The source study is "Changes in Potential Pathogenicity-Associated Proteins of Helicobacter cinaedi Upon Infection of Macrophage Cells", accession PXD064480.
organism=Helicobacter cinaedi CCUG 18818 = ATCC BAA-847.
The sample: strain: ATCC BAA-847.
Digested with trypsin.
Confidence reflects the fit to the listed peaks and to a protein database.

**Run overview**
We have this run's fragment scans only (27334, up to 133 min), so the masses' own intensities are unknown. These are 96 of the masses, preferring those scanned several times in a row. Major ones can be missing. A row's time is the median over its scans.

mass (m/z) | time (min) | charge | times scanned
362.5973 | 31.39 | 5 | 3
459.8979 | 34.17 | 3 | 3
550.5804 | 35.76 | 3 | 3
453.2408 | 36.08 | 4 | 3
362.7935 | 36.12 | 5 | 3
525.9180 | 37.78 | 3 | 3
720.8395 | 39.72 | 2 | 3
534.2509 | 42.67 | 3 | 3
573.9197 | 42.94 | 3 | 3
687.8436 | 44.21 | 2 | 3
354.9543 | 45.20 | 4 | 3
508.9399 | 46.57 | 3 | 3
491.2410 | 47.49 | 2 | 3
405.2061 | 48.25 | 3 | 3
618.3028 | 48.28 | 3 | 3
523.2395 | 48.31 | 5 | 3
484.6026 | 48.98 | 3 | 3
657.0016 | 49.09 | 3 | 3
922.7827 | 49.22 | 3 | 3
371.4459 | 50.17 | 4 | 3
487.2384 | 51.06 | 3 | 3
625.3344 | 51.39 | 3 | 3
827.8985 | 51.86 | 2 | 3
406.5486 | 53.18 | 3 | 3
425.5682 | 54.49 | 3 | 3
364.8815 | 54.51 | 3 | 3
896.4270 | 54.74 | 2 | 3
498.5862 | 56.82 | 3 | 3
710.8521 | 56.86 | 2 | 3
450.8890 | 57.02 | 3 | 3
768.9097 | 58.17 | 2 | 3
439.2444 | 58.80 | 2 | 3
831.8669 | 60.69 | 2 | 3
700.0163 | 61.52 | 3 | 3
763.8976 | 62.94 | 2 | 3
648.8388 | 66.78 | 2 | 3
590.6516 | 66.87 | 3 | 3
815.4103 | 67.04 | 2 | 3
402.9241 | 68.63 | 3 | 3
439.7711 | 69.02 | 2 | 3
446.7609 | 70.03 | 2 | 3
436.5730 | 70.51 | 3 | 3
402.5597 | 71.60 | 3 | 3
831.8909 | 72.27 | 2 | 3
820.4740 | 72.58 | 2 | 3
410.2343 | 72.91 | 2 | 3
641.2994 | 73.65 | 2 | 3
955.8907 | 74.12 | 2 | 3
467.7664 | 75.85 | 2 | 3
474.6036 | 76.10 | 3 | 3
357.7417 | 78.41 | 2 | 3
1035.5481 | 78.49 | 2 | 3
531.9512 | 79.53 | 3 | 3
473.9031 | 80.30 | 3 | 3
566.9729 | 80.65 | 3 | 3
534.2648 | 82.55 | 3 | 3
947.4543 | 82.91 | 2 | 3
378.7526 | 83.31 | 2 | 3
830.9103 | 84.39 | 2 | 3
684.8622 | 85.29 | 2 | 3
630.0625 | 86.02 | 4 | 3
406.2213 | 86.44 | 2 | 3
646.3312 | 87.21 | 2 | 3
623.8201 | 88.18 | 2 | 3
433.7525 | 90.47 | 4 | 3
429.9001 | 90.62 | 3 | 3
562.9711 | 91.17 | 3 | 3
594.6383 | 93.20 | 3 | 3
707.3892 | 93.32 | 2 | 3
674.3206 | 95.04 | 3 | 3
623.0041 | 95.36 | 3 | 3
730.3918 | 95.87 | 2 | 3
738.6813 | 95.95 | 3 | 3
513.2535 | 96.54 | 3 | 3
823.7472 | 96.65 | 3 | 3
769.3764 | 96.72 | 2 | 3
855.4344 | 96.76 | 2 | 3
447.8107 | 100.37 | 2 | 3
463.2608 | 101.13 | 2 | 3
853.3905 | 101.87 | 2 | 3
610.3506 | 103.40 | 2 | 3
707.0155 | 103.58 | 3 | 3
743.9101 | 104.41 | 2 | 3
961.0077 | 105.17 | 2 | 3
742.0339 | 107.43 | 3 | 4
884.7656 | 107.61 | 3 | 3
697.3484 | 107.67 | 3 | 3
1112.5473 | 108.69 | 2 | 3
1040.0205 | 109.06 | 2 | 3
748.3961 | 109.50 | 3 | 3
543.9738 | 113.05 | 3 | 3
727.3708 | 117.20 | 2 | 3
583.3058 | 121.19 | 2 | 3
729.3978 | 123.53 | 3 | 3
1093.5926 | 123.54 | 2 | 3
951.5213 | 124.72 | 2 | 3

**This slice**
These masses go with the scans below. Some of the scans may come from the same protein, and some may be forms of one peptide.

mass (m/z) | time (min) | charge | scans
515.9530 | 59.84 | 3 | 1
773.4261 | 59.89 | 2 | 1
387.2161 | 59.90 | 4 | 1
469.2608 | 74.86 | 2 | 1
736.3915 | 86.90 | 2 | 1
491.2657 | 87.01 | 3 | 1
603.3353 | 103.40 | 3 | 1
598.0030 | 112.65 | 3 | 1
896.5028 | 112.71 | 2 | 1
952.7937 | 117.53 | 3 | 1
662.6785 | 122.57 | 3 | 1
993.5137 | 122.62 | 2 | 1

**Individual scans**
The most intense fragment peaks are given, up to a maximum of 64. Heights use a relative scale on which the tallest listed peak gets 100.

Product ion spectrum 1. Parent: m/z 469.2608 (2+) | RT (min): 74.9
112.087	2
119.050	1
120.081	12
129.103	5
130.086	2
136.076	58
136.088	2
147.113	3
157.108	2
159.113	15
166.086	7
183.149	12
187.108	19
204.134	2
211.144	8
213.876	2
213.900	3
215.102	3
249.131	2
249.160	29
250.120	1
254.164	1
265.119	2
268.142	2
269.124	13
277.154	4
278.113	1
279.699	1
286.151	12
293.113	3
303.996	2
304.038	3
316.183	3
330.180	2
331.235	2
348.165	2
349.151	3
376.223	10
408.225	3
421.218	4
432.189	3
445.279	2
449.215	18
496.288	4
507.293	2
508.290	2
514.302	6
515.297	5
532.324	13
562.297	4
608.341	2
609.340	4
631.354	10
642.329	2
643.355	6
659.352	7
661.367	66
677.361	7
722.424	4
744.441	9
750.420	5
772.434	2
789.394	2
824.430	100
Matched peaks:
  166.086 y1
  376.223 y3
  532.324 y4
  661.367 y5
  824.430 y6
  277.154 b2
  562.297 b4
  659.352 b5
  330.180 b5²⁺
  772.434 b6
  515.297 y4-NH3
  643.355 y5-H2O
  642.329 b5-NH3
  249.160 a2
  631.354 a5
  744.441 a6
  183.149 int(PI-CO)
  211.144 int(PI)
  265.119 int(YE-CO)
  268.142 int(ER-H2O)
  286.151 int(ER)
  293.113 int(YE)
  449.215 int(YER)
  496.288 int(ERPI)
  112.087 R-NH3 immonium
  120.081 F immonium
  136.076 Y immonium
Candidates, best first:
1) IYERPIF (99%)
From: Serine hydroxymethyltransferase (glyA, A0ABN0BBL3)

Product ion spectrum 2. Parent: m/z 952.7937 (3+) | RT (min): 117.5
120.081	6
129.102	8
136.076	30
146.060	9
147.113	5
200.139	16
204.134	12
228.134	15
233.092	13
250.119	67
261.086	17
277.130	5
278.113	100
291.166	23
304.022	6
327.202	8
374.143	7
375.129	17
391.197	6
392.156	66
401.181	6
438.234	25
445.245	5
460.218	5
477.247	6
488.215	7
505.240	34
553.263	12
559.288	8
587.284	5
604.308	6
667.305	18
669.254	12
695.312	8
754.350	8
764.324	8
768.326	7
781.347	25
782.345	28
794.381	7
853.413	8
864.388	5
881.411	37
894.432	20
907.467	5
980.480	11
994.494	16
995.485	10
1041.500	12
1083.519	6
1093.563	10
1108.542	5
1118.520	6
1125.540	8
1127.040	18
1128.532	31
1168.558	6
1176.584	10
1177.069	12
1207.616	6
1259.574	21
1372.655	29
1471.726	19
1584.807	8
Matched peaks:
  147.113 y1
  204.134 y2
  291.166 y3
  438.234 y4
  553.263 y5
  667.305 y6
  781.347 y7
  894.432 y8
  1041.500 y9
  1128.532 y10
  1259.574 y11
  1372.655 y12
  1471.726 y13
  1584.807 y14
  1083.519 y20²⁺
  1127.040 y21²⁺
  278.113 b2
  392.156 b3
  505.240 b4
  604.308 b5
  129.102 y1-H2O
  764.324 y7-NH3
  1118.520 y21-NH3²⁺
  261.086 b2-NH3
  374.143 b3-H2O
  375.129 b3-NH3
  488.215 b4-NH3
  587.284 b5-NH3
  250.119 a2
  477.247 a4
  200.139 int(NL-CO)
  228.134 int(NL)
  327.202 int(NLV)
  391.197 int(YNL)
  120.081 F immonium
  136.076 Y immonium
Candidates, best first:
1) NYNLVSGGSENHLVLMSFLNNDFSGK (99%)
From: Serine hydroxymethyltransferase (glyA, A0ABN0BBL3)

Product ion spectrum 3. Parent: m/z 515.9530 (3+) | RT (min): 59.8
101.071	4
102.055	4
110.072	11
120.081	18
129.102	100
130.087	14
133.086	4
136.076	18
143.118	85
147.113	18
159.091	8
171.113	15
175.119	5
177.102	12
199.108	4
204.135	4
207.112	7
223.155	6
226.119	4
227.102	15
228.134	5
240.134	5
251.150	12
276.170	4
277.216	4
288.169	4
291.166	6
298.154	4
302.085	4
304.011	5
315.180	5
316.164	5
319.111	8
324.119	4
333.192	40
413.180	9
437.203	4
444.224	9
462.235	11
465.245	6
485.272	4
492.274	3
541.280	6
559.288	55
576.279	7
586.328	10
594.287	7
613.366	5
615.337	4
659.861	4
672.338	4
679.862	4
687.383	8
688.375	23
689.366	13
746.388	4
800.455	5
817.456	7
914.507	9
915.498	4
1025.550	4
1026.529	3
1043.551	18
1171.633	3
Matched peaks:
  147.113 y1
  333.192 y2
  462.235 y3
  559.288 y4
  687.383 y5
  914.507 y7
  1043.551 y8
  586.328 y9²⁺
  659.861 y10²⁺
  688.375 y11²⁺
  492.274 y12³⁺
  171.113 b2
  228.134 b3
  746.388 b7
  129.102 y1-H2O
  130.087 y1-NH3
  315.180 y2-H2O
  316.164 y2-NH3
  444.224 y3-H2O
  541.280 y4-H2O
  1025.550 y8-H2O
  1026.529 y8-NH3
  679.862 y11-NH3²⁺
  143.118 a2
  199.108 int(PE-CO)
  227.102 int(PE)
  276.170 int(FK)
  413.180 int(PEW)
  485.272 int(KENL)
  102.055 E immonium
  120.081 F immonium
  159.091 W immonium
Candidates, best first:
1) AVGFKENLKPEWK (99%)
From: Serine hydroxymethyltransferase (glyA, A0ABN0BBL3)

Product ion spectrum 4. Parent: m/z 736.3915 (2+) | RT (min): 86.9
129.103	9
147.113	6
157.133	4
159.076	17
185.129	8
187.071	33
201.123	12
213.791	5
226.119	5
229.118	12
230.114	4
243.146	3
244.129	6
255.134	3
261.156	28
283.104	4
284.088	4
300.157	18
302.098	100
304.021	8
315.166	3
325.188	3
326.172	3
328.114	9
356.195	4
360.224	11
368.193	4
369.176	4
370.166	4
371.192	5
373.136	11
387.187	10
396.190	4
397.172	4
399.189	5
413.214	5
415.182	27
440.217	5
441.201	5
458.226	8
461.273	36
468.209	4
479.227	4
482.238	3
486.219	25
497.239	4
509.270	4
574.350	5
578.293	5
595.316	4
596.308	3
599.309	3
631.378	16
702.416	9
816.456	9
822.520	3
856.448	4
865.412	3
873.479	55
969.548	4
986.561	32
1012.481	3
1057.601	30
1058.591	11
Matched peaks:
  147.113 y1
  261.156 y2
  360.224 y3
  461.273 y4
  574.350 y5
  631.378 y6
  702.416 y7
  816.456 y8
  873.479 y9
  986.561 y10
  1057.601 y11
  187.071 b2
  302.098 b3
  415.182 b4
  486.219 b5
  599.309 b6
  129.103 y1-H2O
  243.146 y2-H2O
  244.129 y2-NH3
  856.448 y9-NH3
  284.088 b3-H2O
  397.172 b4-H2O
  468.209 b5-H2O
  159.076 a2
  387.187 a4
  458.226 a5
  157.133 int(LA-CO)
  185.129 int(LA)
  201.123 int(TV)
  229.118 int(DL)
  300.157 int(ADL)
  315.166 int(TVN)
  356.195 int(ALGN)
  371.192 int(ADLA)
Candidates, best first:
1) DADLALGNAGITVNK (99%)
From: Serine hydroxymethyltransferase (glyA, A0ABN0BBL3)

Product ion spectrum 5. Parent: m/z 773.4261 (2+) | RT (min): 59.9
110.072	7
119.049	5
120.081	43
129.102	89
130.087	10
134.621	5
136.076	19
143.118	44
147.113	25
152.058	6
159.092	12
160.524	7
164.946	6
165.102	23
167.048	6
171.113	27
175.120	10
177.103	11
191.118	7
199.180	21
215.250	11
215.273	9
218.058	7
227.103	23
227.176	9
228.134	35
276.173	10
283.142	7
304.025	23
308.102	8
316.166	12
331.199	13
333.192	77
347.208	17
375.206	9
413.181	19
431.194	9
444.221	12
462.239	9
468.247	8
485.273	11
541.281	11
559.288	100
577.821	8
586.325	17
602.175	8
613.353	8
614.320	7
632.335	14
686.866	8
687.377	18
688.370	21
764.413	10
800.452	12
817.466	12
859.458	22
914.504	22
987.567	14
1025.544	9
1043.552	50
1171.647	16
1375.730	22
The same neutral mass as scan 3, at another charge and at about the same time. Recurring here: that scan's y2, y3, y4, y5, y7, y8, y9²⁺ and y11²⁺.
Matched peaks:
  147.113 y1
  333.192 y2
  462.239 y3
  559.288 y4
  687.377 y5
  800.452 y6
  914.504 y7
  1043.552 y8
  1171.647 y9
  586.325 y9²⁺
  1375.730 y11
  688.370 y11²⁺
  171.113 b2
  228.134 b3
  375.206 b4
  632.335 b6
  859.458 b8
  987.567 b9
  129.102 y1-H2O
  130.087 y1-NH3
  316.166 y2-NH3
  444.221 y3-H2O
  541.281 y4-H2O
  1025.544 y8-H2O
  577.821 y9-NH3²⁺
  614.320 b6-H2O
  485.273 b9-H2O²⁺
  143.118 a2
  347.208 a4
  764.413 p-H2O²⁺
  227.103 int(PE)
  276.173 int(FK)
  413.181 int(PEW)
  120.081 F immonium
  159.092 W immonium
Candidates, best first:
1) AVGFKENLKPEWK (99%)
From: Serine hydroxymethyltransferase (glyA, A0ABN0BBL3)

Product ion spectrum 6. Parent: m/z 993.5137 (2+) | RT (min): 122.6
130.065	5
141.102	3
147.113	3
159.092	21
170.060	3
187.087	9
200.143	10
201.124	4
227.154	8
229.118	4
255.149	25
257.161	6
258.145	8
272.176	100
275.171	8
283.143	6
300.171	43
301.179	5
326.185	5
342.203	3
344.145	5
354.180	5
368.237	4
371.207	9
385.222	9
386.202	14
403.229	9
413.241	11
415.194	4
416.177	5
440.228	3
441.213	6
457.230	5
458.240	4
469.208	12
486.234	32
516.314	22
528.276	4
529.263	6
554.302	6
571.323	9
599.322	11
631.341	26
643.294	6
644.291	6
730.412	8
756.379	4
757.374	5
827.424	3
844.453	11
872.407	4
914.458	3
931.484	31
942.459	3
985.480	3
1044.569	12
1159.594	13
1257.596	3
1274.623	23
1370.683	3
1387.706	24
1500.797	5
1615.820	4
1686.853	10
Matched peaks:
  147.113 y1
  275.171 y2
  403.229 y3
  516.314 y4
  631.341 y5
  730.412 y6
  844.453 y7
  931.484 y8
  1044.569 y9
  1159.594 y10
  1274.623 y11
  1387.706 y12
  1500.797 y13
  1615.820 y14
  1686.853 y15
  300.171 b2
  371.207 b3
  486.234 b4
  599.322 b5
  827.424 b7
  942.459 b8
  257.161 y2-H2O
  258.145 y2-NH3
  385.222 y3-H2O
  386.202 y3-NH3
  914.458 y8-NH3
  1257.596 y11-NH3
  1370.683 y12-NH3
  272.176 a2
  458.240 a4
  571.323 a5
  201.124 int(IS)
  229.118 int(DI)
  342.203 int(DIL)
  344.145 int(LDD)
  413.241 int(IADI)
  416.177 int(SNVD)
  457.230 int(DILD)
  159.092 W immonium
Candidates, best first:
1) WIADILDDISNVDLQQK (99%)
From: Serine hydroxymethyltransferase (glyA, A0ABN0BBL3)

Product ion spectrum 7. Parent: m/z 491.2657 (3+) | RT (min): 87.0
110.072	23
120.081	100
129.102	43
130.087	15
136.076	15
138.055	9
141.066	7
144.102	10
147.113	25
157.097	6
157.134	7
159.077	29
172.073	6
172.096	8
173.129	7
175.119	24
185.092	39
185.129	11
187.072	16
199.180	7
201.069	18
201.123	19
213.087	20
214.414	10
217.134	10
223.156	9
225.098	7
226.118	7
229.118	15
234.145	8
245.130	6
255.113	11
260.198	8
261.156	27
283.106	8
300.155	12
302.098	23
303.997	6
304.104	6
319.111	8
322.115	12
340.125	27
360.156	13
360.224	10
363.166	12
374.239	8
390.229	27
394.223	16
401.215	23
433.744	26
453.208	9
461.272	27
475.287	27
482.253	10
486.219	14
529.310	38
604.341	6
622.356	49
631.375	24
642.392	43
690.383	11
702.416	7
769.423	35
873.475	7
The same neutral mass as scan 4, at another charge and at about the same time. Recurring here: that scan's b5, y1, y2, y3, y4, y6, y7 and y9.
Matched peaks:
  147.113 y1
  261.156 y2
  360.224 y3
  461.272 y4
  631.375 y6
  702.416 y7
  873.475 y9
  529.310 y11²⁺
  187.072 b2
  302.098 b3
  486.219 b5
  129.102 y1-H2O
  130.087 y1-NH3
  159.077 a2
  300.155 int(ADL)
Candidates, best first:
1) DADLALGNAGITVNK (99%)
From: Serine hydroxymethyltransferase (glyA, A0ABN0BBL3)

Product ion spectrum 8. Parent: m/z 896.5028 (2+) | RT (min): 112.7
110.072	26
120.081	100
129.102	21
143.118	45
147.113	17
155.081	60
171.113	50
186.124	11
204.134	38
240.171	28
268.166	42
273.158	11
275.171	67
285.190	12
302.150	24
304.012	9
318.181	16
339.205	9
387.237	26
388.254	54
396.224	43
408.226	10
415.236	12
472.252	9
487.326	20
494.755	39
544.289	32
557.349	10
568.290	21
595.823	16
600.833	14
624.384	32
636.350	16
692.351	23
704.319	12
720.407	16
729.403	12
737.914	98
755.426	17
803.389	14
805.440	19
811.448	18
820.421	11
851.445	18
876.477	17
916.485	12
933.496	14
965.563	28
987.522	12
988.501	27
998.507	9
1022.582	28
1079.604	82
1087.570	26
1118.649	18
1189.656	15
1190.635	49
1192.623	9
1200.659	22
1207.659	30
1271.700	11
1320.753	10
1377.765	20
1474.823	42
Matched peaks:
  147.113 y1
  204.134 y2
  275.171 y3
  388.254 y4
  487.326 y5
  624.384 y6
  755.426 y7
  965.563 y9
  1022.582 y10
  1079.604 y11
  1207.659 y12
  1320.753 y13
  1377.765 y14
  1474.823 y15
  737.914 y15²⁺
  811.448 y16²⁺
  171.113 b2
  318.181 b3
  415.236 b4
  472.252 b5
  129.102 y1-H2O
  186.124 y2-H2O
  1190.635 y12-NH3
  595.823 y12-NH3²⁺
  729.403 y15-NH3²⁺
  143.118 a2
  387.237 a4
  155.081 int(PG)
  268.166 int(PGI)
  302.150 int(FPG)
  396.224 int(PGIQ)
  110.072 H immonium
  120.081 F immonium
Candidates, best first:
1) AVFPGIQGGPLMHVIAGK (99%)
From: Serine hydroxymethyltransferase (glyA, A0ABN0BBL3)

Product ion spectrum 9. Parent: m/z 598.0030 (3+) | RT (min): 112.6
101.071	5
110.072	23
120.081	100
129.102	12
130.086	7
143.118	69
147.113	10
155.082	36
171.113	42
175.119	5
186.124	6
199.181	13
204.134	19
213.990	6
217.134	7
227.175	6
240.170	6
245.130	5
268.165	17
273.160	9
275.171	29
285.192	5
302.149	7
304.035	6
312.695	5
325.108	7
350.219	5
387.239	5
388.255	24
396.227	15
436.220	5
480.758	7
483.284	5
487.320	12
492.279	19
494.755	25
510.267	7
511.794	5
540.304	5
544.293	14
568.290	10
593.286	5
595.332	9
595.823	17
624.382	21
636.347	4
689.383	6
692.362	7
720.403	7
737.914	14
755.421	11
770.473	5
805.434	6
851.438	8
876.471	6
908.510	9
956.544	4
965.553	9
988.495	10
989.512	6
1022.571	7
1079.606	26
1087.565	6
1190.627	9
The same neutral mass as scan 8, at another charge and at about the same time. Shared peaks include scan 8's y4, y5, y6, y7, y9, y10, y11 and y15²⁺.
Matched peaks:
  147.113 y1
  204.134 y2
  275.171 y3
  388.255 y4
  487.320 y5
  624.382 y6
  312.695 y6²⁺
  755.421 y7
  965.553 y9
  483.284 y9²⁺
  1022.571 y10
  511.794 y10²⁺
  1079.606 y11
  540.304 y11²⁺
  689.383 y14²⁺
  737.914 y15²⁺
  492.279 y15³⁺
  171.113 b2
  129.102 y1-H2O
  130.086 y1-NH3
  186.124 y2-H2O
  1190.627 y12-NH3
  595.823 y12-NH3²⁺
  143.118 a2
  155.082 int(PG)
  217.134 int(FP-CO)
  245.130 int(FP)
  268.165 int(PGI)
  302.149 int(FPG)
  350.219 int(HVI)
  396.227 int(PGIQ)
  510.267 int(PGIQGG)
  101.071 Q immonium
  110.072 H immonium
  120.081 F immonium
Candidates, best first:
1) AVFPGIQGGPLMHVIAGK (99%)
From: Serine hydroxymethyltransferase (glyA, A0ABN0BBL3)

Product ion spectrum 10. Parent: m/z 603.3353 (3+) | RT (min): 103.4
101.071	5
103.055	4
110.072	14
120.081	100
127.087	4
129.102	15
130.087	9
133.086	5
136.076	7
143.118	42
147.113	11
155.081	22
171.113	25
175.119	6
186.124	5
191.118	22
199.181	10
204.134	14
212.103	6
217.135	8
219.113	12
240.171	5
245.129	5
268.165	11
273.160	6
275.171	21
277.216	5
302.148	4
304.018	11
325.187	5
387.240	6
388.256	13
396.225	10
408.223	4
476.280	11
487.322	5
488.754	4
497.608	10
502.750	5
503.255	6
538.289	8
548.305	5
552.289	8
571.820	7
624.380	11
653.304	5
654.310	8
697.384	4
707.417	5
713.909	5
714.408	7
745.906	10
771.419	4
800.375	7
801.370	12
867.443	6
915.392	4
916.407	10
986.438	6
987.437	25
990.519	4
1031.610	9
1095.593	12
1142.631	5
Against scan 8, the neutral mass is about 15.99 Da heavier. Shared peaks include scan 8's b2, y1, y2, y3, y4, y5 and y6. Shifted by that mass, divided by the ion's charge: that scan's y7 to 771.419, y11 to 1095.593, y15²⁺ to 745.906.
Matched peaks:
  147.113 y1
  204.134 y2
  275.171 y3
  388.256 y4
  487.322 y5
  624.380 y6
  771.419 y7
  1095.593 y11
  548.305 y11²⁺
  697.384 y14²⁺
  745.906 y15²⁺
  497.608 y15³⁺
  171.113 b2
  129.102 y1-H2O
  130.087 y1-NH3
  186.124 y2-H2O
  707.417 y7-CH4SO
  713.909 y15-CH4SO²⁺
  143.118 a2
  127.087 int(PG-CO)
  155.081 int(PG)
  212.103 int(GGP)
  217.135 int(FP-CO)
  245.129 int(FP)
  268.165 int(PGI)
  302.148 int(FPG)
  325.187 int(GGPL)
  396.225 int(PGIQ)
  101.071 Q immonium
  110.072 H immonium
  120.081 F immonium
  714.408 y15-CH4SO²⁺ 13C
Candidates, best first:
1) AVFPGIQGGPLM[Oxidation]HVIAGK (99%)
From: Serine hydroxymethyltransferase (glyA, A0ABN0BBL3)

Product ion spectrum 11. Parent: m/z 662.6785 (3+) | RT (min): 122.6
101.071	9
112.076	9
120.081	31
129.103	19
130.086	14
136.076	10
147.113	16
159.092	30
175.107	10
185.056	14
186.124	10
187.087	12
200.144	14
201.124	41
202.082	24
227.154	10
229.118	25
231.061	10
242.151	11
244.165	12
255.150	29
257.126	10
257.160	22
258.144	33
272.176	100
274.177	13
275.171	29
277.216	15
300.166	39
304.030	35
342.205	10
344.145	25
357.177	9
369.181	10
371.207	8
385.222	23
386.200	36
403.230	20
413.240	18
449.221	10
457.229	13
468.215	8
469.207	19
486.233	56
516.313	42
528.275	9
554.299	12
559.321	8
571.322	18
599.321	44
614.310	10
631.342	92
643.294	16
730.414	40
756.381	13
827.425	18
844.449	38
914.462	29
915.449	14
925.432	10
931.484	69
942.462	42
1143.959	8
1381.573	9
Same neutral mass as scan 6, in a different charge state and at about the same time. The peaks in common include scan 6's y1, y2, y3, y4, y5, y6, y7 and y8.
Matched peaks:
  147.113 y1
  275.171 y2
  403.230 y3
  516.313 y4
  631.342 y5
  730.414 y6
  844.449 y7
  931.484 y8
  300.166 b2
  371.207 b3
  486.233 b4
  599.321 b5
  827.425 b7
  942.462 b8
  129.103 y1-H2O
  130.086 y1-NH3
  257.160 y2-H2O
  258.144 y2-NH3
  385.222 y3-H2O
  386.200 y3-NH3
  614.310 y5-NH3
  914.462 y8-NH3
  272.176 a2
  571.322 a5
  201.124 int(IS)
  202.082 int(SN)
  229.118 int(DI)
  231.061 int(DD)
  242.151 int(LQ)
  257.126 int(QQ)
  342.205 int(DIL)
  344.145 int(LDD)
  357.177 int(DLQ)
  413.240 int(IADI)
  457.229 int(DILD)
  101.071 Q immonium
  159.092 W immonium
Candidates, best first:
1) WIADILDDISNVDLQQK (99%)
From: Serine hydroxymethyltransferase (glyA, A0ABN0BBL3)

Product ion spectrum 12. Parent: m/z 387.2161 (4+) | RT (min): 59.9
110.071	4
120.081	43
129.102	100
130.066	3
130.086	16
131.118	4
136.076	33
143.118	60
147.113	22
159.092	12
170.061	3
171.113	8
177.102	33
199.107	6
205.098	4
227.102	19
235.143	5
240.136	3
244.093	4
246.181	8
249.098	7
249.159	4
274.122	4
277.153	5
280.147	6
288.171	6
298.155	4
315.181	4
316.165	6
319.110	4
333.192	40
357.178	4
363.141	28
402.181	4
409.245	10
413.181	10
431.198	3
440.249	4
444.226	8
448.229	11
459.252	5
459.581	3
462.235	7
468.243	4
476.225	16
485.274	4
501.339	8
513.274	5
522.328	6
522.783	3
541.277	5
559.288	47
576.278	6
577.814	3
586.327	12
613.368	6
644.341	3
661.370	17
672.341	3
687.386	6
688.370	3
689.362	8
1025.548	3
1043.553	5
Same neutral mass as scan 3, in a different charge state and at about the same time. The peaks in common include that scan's y1, y2, y3, y4, y5, y8, y9²⁺ and y11²⁺.
Matched peaks:
  147.113 y1
  333.192 y2
  462.235 y3
  559.288 y4
  280.147 y4²⁺
  687.386 y5
  1043.553 y8
  586.327 y9²⁺
  688.370 y11²⁺
  459.252 y11³⁺
  171.113 b2
  129.102 y1-H2O
  130.086 y1-NH3
  315.181 y2-H2O
  316.165 y2-NH3
  444.226 y3-H2O
  541.277 y4-H2O
  1025.548 y8-H2O
  513.274 y8-H2O²⁺
  577.814 y9-NH3²⁺
  143.118 a2
  177.102 int(GF-CO)
  199.107 int(PE-CO)
  205.098 int(GF)
  227.102 int(PE)
  244.093 int(EN)
  357.178 int(ENL)
  413.181 int(PEW)
  485.274 int(KENL)
  120.081 F immonium
  159.092 W immonium
Candidates, best first:
1) AVGFKENLKPEWK (99%)
From: Serine hydroxymethyltransferase (glyA, A0ABN0BBL3)

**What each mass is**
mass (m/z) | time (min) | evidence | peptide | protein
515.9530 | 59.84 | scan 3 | AVGFKENLKPEWK | glyA
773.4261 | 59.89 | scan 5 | AVGFKENLKPEWK | glyA
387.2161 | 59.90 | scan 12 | AVGFKENLKPEWK | glyA
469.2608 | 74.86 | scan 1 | IYERPIF | glyA
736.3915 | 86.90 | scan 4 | DADLALGNAGITVNK | glyA
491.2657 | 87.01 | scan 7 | DADLALGNAGITVNK | glyA
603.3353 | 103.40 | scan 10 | AVFPGIQGGPLM[Oxidation]HVIAGK | glyA
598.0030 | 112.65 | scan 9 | AVFPGIQGGPLMHVIAGK | glyA
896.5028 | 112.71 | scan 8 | AVFPGIQGGPLMHVIAGK | glyA
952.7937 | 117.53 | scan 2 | NYNLVSGGSENHLVLMSFLNNDFSGK | glyA
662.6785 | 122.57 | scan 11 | WIADILDDISNVDLQQK | glyA
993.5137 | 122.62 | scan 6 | WIADILDDISNVDLQQK | glyA

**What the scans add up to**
- Scans 1, 2, 3, 4, 5, 6, 7, 8, 9, 10, 11 and 12: 6 peptides of Serine hydroxymethyltransferase (glyA, A0ABN0BBL3). These scans cover residues 250-280, 301-341, 380-396 and 410-416 of its 416 residues.